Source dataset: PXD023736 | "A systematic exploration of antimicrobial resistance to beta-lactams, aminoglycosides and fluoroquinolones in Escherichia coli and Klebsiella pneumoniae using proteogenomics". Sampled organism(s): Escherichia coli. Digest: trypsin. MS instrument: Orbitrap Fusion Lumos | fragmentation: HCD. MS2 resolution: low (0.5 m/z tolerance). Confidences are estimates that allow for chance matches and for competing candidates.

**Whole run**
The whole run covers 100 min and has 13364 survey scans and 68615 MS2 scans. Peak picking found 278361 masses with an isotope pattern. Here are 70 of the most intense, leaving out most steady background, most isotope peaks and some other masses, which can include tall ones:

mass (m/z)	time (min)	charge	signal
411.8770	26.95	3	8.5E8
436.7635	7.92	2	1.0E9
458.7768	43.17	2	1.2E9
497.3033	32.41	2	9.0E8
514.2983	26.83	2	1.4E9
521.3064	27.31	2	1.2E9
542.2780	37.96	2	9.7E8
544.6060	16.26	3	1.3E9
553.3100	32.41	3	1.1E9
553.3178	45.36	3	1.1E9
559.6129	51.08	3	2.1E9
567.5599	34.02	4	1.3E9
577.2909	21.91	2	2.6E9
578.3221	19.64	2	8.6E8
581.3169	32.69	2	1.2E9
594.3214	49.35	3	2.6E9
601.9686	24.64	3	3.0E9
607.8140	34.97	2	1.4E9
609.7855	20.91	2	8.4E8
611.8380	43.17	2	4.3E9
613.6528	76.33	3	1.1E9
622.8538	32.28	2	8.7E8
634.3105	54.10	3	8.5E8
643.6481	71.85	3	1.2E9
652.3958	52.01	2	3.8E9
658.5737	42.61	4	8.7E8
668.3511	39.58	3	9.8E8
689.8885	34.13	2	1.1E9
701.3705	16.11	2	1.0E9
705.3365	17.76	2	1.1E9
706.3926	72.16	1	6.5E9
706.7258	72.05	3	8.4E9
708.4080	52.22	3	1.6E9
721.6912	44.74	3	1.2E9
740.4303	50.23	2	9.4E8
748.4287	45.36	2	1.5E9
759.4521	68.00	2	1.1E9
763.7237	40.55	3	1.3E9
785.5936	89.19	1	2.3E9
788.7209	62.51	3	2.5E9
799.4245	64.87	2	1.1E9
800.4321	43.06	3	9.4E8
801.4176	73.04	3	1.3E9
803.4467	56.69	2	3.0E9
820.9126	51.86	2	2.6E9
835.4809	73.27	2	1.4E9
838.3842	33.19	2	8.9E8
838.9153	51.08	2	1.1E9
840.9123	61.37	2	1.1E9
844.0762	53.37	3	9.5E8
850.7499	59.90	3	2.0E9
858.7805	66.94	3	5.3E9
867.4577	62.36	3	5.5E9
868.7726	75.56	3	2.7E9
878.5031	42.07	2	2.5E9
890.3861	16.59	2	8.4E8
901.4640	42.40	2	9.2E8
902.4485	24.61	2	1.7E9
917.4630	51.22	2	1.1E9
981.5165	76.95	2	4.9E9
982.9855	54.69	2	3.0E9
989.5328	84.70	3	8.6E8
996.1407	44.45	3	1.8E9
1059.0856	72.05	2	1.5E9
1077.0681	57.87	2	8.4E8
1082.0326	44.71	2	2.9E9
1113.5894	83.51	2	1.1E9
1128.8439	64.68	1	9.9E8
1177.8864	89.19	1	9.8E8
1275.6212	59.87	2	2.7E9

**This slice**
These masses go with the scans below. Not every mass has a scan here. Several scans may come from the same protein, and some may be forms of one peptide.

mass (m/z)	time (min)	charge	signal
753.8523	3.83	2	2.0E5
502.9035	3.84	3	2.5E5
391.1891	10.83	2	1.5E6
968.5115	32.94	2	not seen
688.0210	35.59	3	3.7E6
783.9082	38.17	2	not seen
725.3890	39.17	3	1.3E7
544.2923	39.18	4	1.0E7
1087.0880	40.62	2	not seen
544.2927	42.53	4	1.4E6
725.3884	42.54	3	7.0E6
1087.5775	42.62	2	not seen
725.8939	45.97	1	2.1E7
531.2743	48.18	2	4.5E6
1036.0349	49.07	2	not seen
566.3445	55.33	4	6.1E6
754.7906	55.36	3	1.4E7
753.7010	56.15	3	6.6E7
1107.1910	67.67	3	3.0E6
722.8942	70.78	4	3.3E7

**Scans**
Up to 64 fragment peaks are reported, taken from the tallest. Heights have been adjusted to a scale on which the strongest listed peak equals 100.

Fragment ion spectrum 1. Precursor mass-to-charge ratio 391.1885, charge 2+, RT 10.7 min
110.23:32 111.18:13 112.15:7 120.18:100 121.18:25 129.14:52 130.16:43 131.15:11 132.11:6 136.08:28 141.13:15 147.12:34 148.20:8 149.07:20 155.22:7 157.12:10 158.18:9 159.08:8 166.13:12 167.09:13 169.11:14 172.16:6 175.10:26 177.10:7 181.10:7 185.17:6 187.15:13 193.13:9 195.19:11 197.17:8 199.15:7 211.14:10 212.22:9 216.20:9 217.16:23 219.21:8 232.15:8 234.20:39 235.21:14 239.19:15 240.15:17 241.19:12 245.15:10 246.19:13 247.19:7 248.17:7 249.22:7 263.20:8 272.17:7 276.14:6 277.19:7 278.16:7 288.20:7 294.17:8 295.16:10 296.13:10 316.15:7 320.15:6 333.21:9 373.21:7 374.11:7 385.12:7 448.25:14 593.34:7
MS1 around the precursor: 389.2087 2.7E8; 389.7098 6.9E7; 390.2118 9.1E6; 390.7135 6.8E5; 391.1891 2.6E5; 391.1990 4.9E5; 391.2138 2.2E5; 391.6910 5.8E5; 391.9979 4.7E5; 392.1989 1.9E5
Candidate: EGFDVSK (0.99)
Source protein: Outer membrane lipoprotein Blc (blc, P0A902)
Ion assignments:
147.12 y(1)+
234.20 y(2)+
333.21 y(3)+
448.25 y(4)+
187.15 b(2)+
129.14 y(1)-H2O+
217.16 y(2)-NH3+
169.11 b(2)-H2O+
120.18 F immonium

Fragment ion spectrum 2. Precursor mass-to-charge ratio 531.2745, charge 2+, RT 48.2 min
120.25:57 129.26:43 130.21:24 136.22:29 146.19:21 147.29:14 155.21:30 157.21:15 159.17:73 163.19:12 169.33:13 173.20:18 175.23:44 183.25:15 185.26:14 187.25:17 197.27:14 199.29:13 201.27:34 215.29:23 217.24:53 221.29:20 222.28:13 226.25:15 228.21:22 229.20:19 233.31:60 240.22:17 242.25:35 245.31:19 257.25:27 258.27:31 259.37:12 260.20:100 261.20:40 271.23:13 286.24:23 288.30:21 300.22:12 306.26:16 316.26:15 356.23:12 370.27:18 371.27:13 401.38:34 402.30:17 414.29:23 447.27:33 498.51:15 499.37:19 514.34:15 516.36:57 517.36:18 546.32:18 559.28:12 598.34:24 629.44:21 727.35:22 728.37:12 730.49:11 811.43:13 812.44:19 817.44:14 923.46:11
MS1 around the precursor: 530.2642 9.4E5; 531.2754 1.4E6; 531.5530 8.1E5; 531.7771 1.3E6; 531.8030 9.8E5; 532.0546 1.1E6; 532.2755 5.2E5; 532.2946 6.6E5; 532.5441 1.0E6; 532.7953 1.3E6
Candidate: FIWVQQPGS (0.98)
Source protein: Outer membrane lipoprotein Blc (blc, P0A902)
Ion assignments:
163.19 y(2)+
260.20 y(3)+
516.36 y(5)+
447.27 b(3)+
546.32 b(4)+
598.34 y(6)-NH3+
233.31 a(2)+
159.17 W immonium
517.36 y(5)+ iso1

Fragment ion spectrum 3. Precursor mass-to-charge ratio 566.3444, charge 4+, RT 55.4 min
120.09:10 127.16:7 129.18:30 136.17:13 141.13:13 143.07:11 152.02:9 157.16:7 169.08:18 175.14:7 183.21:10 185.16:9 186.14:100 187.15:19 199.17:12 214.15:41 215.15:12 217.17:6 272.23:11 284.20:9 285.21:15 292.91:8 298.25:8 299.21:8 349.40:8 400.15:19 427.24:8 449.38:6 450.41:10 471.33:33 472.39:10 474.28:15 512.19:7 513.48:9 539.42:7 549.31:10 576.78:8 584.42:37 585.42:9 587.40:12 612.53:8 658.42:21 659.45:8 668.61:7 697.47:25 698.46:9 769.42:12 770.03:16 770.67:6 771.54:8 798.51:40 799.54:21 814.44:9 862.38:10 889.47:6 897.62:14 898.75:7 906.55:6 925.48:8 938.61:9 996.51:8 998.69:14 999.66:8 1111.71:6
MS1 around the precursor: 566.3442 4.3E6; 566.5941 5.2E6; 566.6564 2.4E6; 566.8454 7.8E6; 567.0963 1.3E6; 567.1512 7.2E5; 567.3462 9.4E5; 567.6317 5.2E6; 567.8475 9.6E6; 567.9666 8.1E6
Candidate: NVAAALGKPLSELTVTILAKPR (0.99)
Source protein: Fructose-1,6-bisphosphatase 1 class 2 (glpX, P0A9C9)
Ion assignments:
175.14 y(1)+
272.23 y(2)+
471.33 y(4)+
584.42 y(5)+
292.91 y(5)++
697.47 y(6)+
349.40 y(6)++
798.51 y(7)+
897.62 y(8)+
449.38 y(8)++
998.69 y(9)+
1111.71 y(10)+
769.42 y(14)++
513.48 y(14)+++
862.38 y(16)++
214.15 b(2)+
285.21 b(3)+
427.24 b(5)+
157.16 y(1)-H2O+
186.14 a(2)+
400.15 y(3)+ or y(7)++
472.39 y(4)+ iso1
585.42 y(5)+ iso1
698.46 y(6)+ iso1
799.54 y(7)+ iso1
898.75 y(8)+ iso1
999.66 y(9)+ iso1

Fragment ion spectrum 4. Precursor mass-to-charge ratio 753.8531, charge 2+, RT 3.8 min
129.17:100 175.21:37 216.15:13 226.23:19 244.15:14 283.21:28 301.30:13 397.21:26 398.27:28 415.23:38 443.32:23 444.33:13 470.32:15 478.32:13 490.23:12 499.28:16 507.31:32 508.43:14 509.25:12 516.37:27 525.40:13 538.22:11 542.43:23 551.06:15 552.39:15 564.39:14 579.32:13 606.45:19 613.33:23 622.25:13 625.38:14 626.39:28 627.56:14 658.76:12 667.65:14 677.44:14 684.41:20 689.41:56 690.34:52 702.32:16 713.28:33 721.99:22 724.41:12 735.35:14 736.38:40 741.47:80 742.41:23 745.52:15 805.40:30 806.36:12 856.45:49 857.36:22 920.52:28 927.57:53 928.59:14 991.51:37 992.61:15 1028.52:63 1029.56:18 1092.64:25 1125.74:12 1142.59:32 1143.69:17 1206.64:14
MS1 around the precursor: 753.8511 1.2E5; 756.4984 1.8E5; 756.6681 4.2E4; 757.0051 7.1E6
Candidate: GDKNTADGAAVNAM[+15.9949]R (0.99)
Source protein: Fructose-1,6-bisphosphatase 1 class 2 (glpX, P0A9C9)
Ion assignments:
175.21 y(1)+
507.31 y(4)+
606.45 y(5)+
677.44 y(6)+
805.40 y(8)+
920.52 y(9)+
991.51 y(10)+
1092.64 y(11)+
1206.64 y(12)+
301.30 b(3)+
415.23 b(4)+
516.37 b(5)+
702.32 b(7)+
490.23 y(4)-NH3+
283.21 b(3)-H2O+
397.21 b(4)-H2O+
398.27 b(4)-NH3+
499.28 b(5)-NH3+
684.41 b(7)-H2O+
741.47 b(8)-H2O+
508.43 y(4)+ iso1
806.36 y(8)+ iso1
992.61 y(10)+ iso1

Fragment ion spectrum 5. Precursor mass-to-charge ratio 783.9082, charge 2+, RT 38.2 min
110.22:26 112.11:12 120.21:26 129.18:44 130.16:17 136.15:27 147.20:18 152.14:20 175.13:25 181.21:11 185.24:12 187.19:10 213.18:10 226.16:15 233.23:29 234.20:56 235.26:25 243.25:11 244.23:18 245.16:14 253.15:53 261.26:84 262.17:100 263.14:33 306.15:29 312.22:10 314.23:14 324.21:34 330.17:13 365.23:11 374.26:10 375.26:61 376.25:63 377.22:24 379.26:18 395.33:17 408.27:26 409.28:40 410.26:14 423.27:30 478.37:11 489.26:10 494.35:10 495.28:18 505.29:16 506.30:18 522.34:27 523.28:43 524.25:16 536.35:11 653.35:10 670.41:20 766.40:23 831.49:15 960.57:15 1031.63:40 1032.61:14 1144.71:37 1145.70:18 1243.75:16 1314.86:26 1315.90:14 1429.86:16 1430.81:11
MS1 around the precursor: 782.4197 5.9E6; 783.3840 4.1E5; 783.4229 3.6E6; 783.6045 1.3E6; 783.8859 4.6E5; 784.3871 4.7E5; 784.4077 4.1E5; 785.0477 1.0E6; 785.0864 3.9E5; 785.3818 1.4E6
Candidate: HDAVIAEMQQLGVR (0.99)
Source protein: Fructose-1,6-bisphosphatase 1 class 2 (glpX, P0A9C9)
Ion assignments:
175.13 y(1)+
831.49 y(7)+
960.57 y(8)+
1031.63 y(9)+
1144.71 y(10)+
1243.75 y(11)+
1314.86 y(12)+
1429.86 y(13)+
253.15 b(2)+
324.21 b(3)+
423.27 b(4)+
536.35 b(5)+
314.23 y(3)-NH3+
306.15 b(3)-H2O+
395.33 a(4)+
1032.61 y(9)+ iso1
1145.70 y(10)+ iso1
1315.90 y(12)+ iso1
1430.81 y(13)+ iso1

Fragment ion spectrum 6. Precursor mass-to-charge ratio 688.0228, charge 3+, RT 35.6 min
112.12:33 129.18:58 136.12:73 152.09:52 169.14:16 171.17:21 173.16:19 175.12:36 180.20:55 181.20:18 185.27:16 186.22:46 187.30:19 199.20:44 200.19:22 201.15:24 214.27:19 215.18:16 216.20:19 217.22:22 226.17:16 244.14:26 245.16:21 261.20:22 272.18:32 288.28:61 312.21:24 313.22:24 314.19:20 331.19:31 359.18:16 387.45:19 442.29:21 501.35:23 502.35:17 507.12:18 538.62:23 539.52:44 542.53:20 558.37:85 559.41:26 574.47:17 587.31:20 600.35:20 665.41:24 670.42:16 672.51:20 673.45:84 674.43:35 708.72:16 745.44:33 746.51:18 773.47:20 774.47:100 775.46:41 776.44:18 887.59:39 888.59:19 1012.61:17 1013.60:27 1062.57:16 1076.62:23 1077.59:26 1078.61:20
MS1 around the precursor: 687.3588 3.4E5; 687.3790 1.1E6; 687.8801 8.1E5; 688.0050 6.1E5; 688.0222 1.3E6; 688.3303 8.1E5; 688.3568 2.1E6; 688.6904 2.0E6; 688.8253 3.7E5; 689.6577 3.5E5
Candidate: LM[+15.9949]DSIAKGDEVLTN[+0.9840]GGLVGR (0.95)
Source protein: Sec translocon accessory complex subunit YajC (yajC, P0ADZ9)
Ion assignments:
175.12 y(1)+
331.19 y(3)+
501.35 y(5)+
558.37 y(6)+
673.45 y(7)+
774.47 y(8)+
887.59 y(9)+
708.72 y(14)++
261.20 b(2)+
1076.62 b(10)+
313.22 y(3)-H2O+
559.41 y(6)+ iso1
674.43 y(7)+ iso1
888.59 y(9)+ iso1

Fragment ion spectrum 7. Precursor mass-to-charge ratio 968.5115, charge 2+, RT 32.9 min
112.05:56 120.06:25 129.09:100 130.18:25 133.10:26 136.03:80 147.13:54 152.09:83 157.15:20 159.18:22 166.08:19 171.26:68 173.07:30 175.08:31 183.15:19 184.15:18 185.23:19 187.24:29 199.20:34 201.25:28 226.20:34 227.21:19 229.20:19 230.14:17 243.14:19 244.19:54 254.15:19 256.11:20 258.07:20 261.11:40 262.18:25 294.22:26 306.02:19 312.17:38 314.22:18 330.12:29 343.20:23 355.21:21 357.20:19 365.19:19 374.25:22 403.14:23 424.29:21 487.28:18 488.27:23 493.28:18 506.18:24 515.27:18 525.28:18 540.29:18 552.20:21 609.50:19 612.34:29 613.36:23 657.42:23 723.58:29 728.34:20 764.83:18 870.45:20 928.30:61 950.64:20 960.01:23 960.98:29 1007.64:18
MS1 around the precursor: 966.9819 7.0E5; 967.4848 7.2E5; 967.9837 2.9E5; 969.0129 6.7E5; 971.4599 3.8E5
Candidate: VTATYSLRDDGGLNVINK (0.90)
Source protein: Outer membrane lipoprotein Blc (blc, P0A902)
Ion assignments:
147.13 y(1)+
261.11 y(2)+
374.25 y(3)+
657.42 y(12)++
201.25 b(2)+
1007.64 b(9)+
129.09 y(1)-H2O+
243.14 y(2)-H2O+
357.20 y(3)-NH3+
183.15 b(2)-H2O+
254.15 b(3)-H2O+
355.21 b(4)-H2O+
173.07 a(2)+
244.19 a(3)+
136.03 Y immonium

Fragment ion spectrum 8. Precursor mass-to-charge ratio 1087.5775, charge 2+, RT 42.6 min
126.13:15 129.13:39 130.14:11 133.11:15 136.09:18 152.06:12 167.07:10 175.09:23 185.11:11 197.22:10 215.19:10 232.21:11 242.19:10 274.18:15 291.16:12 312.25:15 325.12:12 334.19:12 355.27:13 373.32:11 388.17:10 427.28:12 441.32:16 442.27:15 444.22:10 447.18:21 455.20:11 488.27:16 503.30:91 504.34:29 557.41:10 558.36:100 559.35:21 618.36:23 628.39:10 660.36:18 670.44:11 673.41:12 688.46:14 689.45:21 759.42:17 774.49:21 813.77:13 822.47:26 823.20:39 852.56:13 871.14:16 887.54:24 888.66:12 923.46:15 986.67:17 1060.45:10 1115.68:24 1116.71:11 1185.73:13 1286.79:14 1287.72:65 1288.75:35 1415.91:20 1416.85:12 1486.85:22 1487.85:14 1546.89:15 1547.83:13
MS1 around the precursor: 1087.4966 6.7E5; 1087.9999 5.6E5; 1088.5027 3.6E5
Relative to scan 6, this peptide measures about 112.09 Da heavier. Recurring here: that scan's y(1)+, y(6)+, y(7)+ and y(8)+. Shifted by that mass: that scan's b(2)+ to 373.32 (b(3)+ here).
Candidate: KLMDSIAKGDEVLTN[+0.9840]GGLVGR (0.98)
Source protein: Sec translocon accessory complex subunit YajC (yajC, P0ADZ9)
Ion assignments:
175.09 y(1)+
232.21 y(2)+
444.22 y(4)+
558.36 y(6)+
673.41 y(7)+
774.49 y(8)+
986.67 y(10)+
1115.68 y(11)+
1287.72 y(13)+
1415.91 y(14)+
1486.85 y(15)+
242.19 b(2)+
373.32 b(3)+
488.27 b(4)+
688.46 b(6)+
759.42 b(7)+
215.19 y(2)-NH3+
427.28 y(4)-NH3+
355.27 b(3)-H2O+
557.41 b(5)-H2O+
670.44 b(6)-H2O+
660.36 a(6)+
887.54 y(9)+ or b(8)+
559.35 y(6)+ iso1
1116.71 y(11)+ iso1
1288.75 y(13)+ iso1
1416.85 y(14)+ iso1
1487.85 y(15)+ iso1

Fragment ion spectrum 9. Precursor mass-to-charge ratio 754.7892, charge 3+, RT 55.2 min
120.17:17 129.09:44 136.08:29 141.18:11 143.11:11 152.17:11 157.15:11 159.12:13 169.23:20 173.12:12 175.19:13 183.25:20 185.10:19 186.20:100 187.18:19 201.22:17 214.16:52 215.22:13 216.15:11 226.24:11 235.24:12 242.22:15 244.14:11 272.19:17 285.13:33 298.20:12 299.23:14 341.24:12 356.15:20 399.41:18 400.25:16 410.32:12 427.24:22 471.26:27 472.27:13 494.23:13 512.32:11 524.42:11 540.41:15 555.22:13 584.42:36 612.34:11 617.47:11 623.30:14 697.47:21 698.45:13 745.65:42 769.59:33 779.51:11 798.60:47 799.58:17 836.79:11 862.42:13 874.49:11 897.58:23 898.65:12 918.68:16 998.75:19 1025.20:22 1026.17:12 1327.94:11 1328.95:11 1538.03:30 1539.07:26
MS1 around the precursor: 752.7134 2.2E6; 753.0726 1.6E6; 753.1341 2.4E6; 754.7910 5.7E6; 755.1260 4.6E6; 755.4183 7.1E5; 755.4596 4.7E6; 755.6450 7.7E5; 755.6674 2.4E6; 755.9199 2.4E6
The same neutral mass as scan 3, at another charge and at about the same time. Shared peaks include that scan's y(4)+, y(5)+, y(6)+, y(7)+, y(8)+, y(9)+, y(14)++ and y(16)++.
Candidate: NVAAALGKPLSELTVTILAKPR (0.99)
Source protein: Fructose-1,6-bisphosphatase 1 class 2 (glpX, P0A9C9)
Ion assignments:
175.19 y(1)+
272.19 y(2)+
400.25 y(3)+
471.26 y(4)+
584.42 y(5)+
697.47 y(6)+
798.60 y(7)+
897.58 y(8)+
998.75 y(9)+
1327.94 y(12)+
1538.03 y(14)+
769.59 y(14)++
862.42 y(16)++
918.68 y(17)++
1025.20 y(20)++
214.16 b(2)+
285.13 b(3)+
356.15 b(4)+
427.24 b(5)+
540.41 b(6)+
157.15 y(1)-H2O+
186.20 a(2)+
799.58 y(7)+ iso1
898.65 y(8)+ iso1
1328.95 y(12)+ iso1
1539.07 y(14)+ iso1

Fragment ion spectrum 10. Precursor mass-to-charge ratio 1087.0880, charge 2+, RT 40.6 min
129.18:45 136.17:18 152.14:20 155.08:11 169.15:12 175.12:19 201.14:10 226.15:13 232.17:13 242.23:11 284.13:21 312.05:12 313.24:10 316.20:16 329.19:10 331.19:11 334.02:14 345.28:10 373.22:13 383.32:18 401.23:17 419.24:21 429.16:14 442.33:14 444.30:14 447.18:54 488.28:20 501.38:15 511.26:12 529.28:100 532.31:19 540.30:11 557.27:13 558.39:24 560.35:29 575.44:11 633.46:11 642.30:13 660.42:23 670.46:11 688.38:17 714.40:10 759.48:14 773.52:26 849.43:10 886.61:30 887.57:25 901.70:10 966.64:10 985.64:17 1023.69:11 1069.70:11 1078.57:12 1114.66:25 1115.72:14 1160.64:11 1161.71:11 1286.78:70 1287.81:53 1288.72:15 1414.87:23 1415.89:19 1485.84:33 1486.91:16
Against scan 8, the neutral mass is about 0.98 Da lighter. Shared peaks include scan 8's b(3)+, b(4)+, b(6)+, b(7)+, y(1)+, y(2)+, y(4)+ and y(6)+.
Candidate: KLMDSIAKGDEVLTNGGLVGR (0.99)
Source protein: Sec translocon accessory complex subunit YajC (yajC, P0ADZ9)
Ion assignments:
175.12 y(1)+
232.17 y(2)+
331.19 y(3)+
444.30 y(4)+
501.38 y(5)+
558.39 y(6)+
773.52 y(8)+
886.61 y(9)+
985.64 y(10)+
1114.66 y(11)+
1286.78 y(13)+
1414.87 y(14)+
1485.84 y(15)+
966.64 y(19)++
242.23 b(2)+
373.22 b(3)+
488.28 b(4)+
575.44 b(5)+
688.38 b(6)+
759.48 b(7)+
887.57 b(8)+
540.30 y(6)-H2O+
557.27 b(5)-H2O+
670.46 b(6)-H2O+
345.28 a(3)+
660.42 a(6)+
1160.64 a(11)+
1115.72 y(11)+ iso1
1415.89 y(14)+ iso1
1486.91 y(15)+ iso1

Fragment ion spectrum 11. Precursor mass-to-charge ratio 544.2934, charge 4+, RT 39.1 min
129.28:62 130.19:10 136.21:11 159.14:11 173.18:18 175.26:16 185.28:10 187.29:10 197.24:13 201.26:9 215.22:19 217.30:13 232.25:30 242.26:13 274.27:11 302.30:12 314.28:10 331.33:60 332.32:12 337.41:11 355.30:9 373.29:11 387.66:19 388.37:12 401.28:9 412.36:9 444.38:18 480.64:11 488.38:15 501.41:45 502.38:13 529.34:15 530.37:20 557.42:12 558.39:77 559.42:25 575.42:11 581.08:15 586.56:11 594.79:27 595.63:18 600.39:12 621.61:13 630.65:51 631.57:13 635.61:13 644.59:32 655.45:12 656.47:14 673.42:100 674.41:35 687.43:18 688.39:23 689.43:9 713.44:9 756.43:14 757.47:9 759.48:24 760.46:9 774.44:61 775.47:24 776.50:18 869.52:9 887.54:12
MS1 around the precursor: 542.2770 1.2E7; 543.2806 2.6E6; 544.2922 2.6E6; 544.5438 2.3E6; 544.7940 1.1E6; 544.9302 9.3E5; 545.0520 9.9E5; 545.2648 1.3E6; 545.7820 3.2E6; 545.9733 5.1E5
The same neutral mass as scan 8, at another charge, but 3 min earlier. Recurring here: that scan's b(6)+, b(7)+, y(1)+, y(2)+, y(4)+, y(6)+, y(7)+ and y(8)+.
Candidate: KLMDSIAKGDEVLTN[+0.9840]GGLVGR (0.90)
Source protein: Sec translocon accessory complex subunit YajC (yajC, P0ADZ9)
Ion assignments:
175.26 y(1)+
232.25 y(2)+
331.33 y(3)+
444.38 y(4)+
501.41 y(5)+
558.39 y(6)+
673.42 y(7)+
337.41 y(7)++
774.44 y(8)+
242.26 b(2)+
373.29 b(3)+
187.29 b(3)++
488.38 b(4)+
575.42 b(5)+
688.39 b(6)+
759.48 b(7)+
530.37 b(10)++
594.79 b(11)++
215.22 y(2)-NH3+
314.28 y(3)-NH3+
655.45 y(7)-H2O+
756.43 y(8)-H2O+
355.30 b(3)-H2O+
644.59 y(13)++ or b(12)++
869.52 b(8)-H2O+ or y(9)-H2O+
887.54 y(9)+ or b(8)+
502.38 y(5)+ iso1
559.42 y(6)+ iso1
674.41 y(7)+ iso1
689.43 b(6)+ iso1
760.46 b(7)+ iso1
775.47 y(8)+ iso1

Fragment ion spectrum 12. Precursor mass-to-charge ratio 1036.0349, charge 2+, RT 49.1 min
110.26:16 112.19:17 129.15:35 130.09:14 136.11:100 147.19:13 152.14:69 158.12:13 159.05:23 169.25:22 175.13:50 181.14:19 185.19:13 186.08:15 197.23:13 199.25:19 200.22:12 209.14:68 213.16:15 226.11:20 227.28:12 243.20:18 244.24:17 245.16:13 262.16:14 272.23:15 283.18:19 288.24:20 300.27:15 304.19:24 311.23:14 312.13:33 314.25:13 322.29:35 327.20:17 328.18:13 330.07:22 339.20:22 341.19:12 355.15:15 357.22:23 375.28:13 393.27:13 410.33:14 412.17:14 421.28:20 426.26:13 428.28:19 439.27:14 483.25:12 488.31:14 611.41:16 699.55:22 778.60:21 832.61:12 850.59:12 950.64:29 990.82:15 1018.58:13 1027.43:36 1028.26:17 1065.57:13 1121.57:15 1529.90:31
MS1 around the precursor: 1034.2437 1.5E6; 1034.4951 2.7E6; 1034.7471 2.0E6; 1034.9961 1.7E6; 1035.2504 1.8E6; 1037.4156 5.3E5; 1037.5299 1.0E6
Candidate: HALVC[+57.0215]GPDRDYLWILSR (0.99)
Source protein: Outer membrane lipoprotein Blc (blc, P0A902)
Ion assignments:
175.13 y(1)+
262.16 y(2)+
375.28 y(3)+
488.31 y(4)+
950.64 y(7)+
1065.57 y(8)+
611.41 y(9)++
209.14 b(2)+
322.29 b(3)+
421.28 b(4)+
1121.57 b(10)+
699.55 b(12)++
158.12 y(1)-NH3+
357.22 y(3)-H2O+
304.19 b(3)-H2O+
181.14 a(2)+
393.27 a(4)+
1027.43 p-H2O++
136.11 Y immonium
159.05 W immonium

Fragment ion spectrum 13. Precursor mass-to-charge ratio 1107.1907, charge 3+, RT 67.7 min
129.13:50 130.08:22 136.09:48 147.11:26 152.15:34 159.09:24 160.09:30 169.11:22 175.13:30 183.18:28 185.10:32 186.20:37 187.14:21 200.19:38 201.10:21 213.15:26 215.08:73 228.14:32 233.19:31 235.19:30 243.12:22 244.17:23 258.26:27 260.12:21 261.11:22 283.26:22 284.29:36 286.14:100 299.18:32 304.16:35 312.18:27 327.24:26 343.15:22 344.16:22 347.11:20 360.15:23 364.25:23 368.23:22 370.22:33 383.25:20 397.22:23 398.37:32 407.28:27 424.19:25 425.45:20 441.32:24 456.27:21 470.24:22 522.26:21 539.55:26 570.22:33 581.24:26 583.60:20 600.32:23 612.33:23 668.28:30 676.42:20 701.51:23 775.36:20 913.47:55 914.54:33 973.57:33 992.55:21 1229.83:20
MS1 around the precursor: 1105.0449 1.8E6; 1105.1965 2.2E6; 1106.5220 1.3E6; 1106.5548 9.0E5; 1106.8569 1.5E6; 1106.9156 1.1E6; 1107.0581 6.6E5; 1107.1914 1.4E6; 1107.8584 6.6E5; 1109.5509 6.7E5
Candidate: MTAMGQANALAVLAVGDKGC[+57.0215]FLNAPDMYMEK selected as M+2 (0.50)
Source protein: Fructose-1,6-bisphosphatase 1 class 2 (glpX, P0A9C9), if the peptide is right
Ion assignments:
147.11 y(1)+
407.28 y(3)+
570.22 y(4)+
701.51 y(5)+
913.47 y(7)+
233.19 b(2)+
304.16 b(3)+
129.13 y(1)-H2O+
258.26 y(2)-H2O+
136.09 Y immonium
914.54 y(7)+ iso1

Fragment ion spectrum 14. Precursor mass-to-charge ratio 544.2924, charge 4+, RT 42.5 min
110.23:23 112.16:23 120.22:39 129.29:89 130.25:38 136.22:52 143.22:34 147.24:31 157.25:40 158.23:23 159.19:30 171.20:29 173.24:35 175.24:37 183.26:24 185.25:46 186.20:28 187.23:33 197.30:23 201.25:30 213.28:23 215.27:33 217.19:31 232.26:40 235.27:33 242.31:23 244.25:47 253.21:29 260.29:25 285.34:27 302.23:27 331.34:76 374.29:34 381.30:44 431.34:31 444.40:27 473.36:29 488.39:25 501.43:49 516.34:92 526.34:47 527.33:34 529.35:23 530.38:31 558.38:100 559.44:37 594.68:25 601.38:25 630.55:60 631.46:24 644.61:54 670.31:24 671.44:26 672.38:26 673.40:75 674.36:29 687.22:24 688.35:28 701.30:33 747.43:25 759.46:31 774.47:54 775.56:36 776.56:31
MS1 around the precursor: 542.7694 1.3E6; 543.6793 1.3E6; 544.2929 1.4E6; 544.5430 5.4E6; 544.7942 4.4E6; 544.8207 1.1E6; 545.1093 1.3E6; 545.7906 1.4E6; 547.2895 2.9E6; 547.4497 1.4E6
The same neutral mass as scan 8, in a different charge state and at about the same time. The peaks in common include that scan's b(4)+, b(6)+, b(7)+, y(1)+, y(2)+, y(4)+, y(7)+ and y(8)+.
Candidate: KLMDSIAKGDEVLTN[+0.9840]GGLVGR (0.90)
Source protein: Sec translocon accessory complex subunit YajC (yajC, P0ADZ9)
Ion assignments:
175.24 y(1)+
232.26 y(2)+
331.34 y(3)+
444.40 y(4)+
501.43 y(5)+
673.40 y(7)+
774.47 y(8)+
242.31 b(2)+
187.23 b(3)++
488.39 b(4)+
688.35 b(6)+
759.46 b(7)+
530.38 b(10)++
701.30 b(13)++
157.25 y(1)-H2O+
671.44 b(6)-NH3+
558.38 y(6)+ or y(11)++
644.61 y(13)++ or b(12)++
674.36 y(7)+ iso1

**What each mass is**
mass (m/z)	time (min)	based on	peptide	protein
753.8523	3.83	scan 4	GDKNTADGAAVNAM[+15.9949]R	glpX
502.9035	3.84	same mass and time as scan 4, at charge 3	GDKNTADGAAVNAM[+15.9949]R	glpX
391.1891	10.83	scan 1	EGFDVSK	blc
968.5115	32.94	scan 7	VTATYSLRDDGGLNVINK	blc
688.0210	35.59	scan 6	LM[+15.9949]DSIAKGDEVLTN[+0.9840]GGLVGR	yajC
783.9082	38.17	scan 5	HDAVIAEMQQLGVR	glpX
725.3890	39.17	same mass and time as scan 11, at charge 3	KLMDSIAKGDEVLTN[+0.9840]GGLVGR	yajC
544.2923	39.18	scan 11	KLMDSIAKGDEVLTN[+0.9840]GGLVGR	yajC
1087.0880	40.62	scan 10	KLMDSIAKGDEVLTNGGLVGR	yajC
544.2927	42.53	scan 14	KLMDSIAKGDEVLTN[+0.9840]GGLVGR	yajC
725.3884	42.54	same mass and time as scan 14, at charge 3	KLMDSIAKGDEVLTN[+0.9840]GGLVGR	yajC
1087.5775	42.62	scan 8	KLMDSIAKGDEVLTN[+0.9840]GGLVGR	yajC
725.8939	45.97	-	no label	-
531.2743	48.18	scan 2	FIWVQQPGS	blc
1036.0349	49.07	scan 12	HALVC[+57.0215]GPDRDYLWILSR	blc
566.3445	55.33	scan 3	NVAAALGKPLSELTVTILAKPR	glpX
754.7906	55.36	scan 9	NVAAALGKPLSELTVTILAKPR	glpX
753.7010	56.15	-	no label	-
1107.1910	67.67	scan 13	MTAMGQANALAVLAVGDKGC[+57.0215]FLNAPDMYMEK selected as M+2 (uncertain)	glpX, if the peptide is right
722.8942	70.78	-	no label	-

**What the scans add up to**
- Scans 1, 2, 7 and 12: 4 peptides of Outer membrane lipoprotein Blc (blc, P0A902). These scans cover residues 60-77, 127-143 and 162-177 of its 177 residues.
- Scans 3, 4, 5 and 9: 3 peptides of Fructose-1,6-bisphosphatase 1 class 2 (glpX, P0A9C9). These scans cover residues 27-41 and 145-180 of its 336 residues. Scan 13 may belong here too.
- Scans 6, 8, 10, 11 and 14: 2 peptides of Sec translocon accessory complex subunit YajC (yajC, P0ADZ9). These scans cover residues 51-71 of its 110 residues.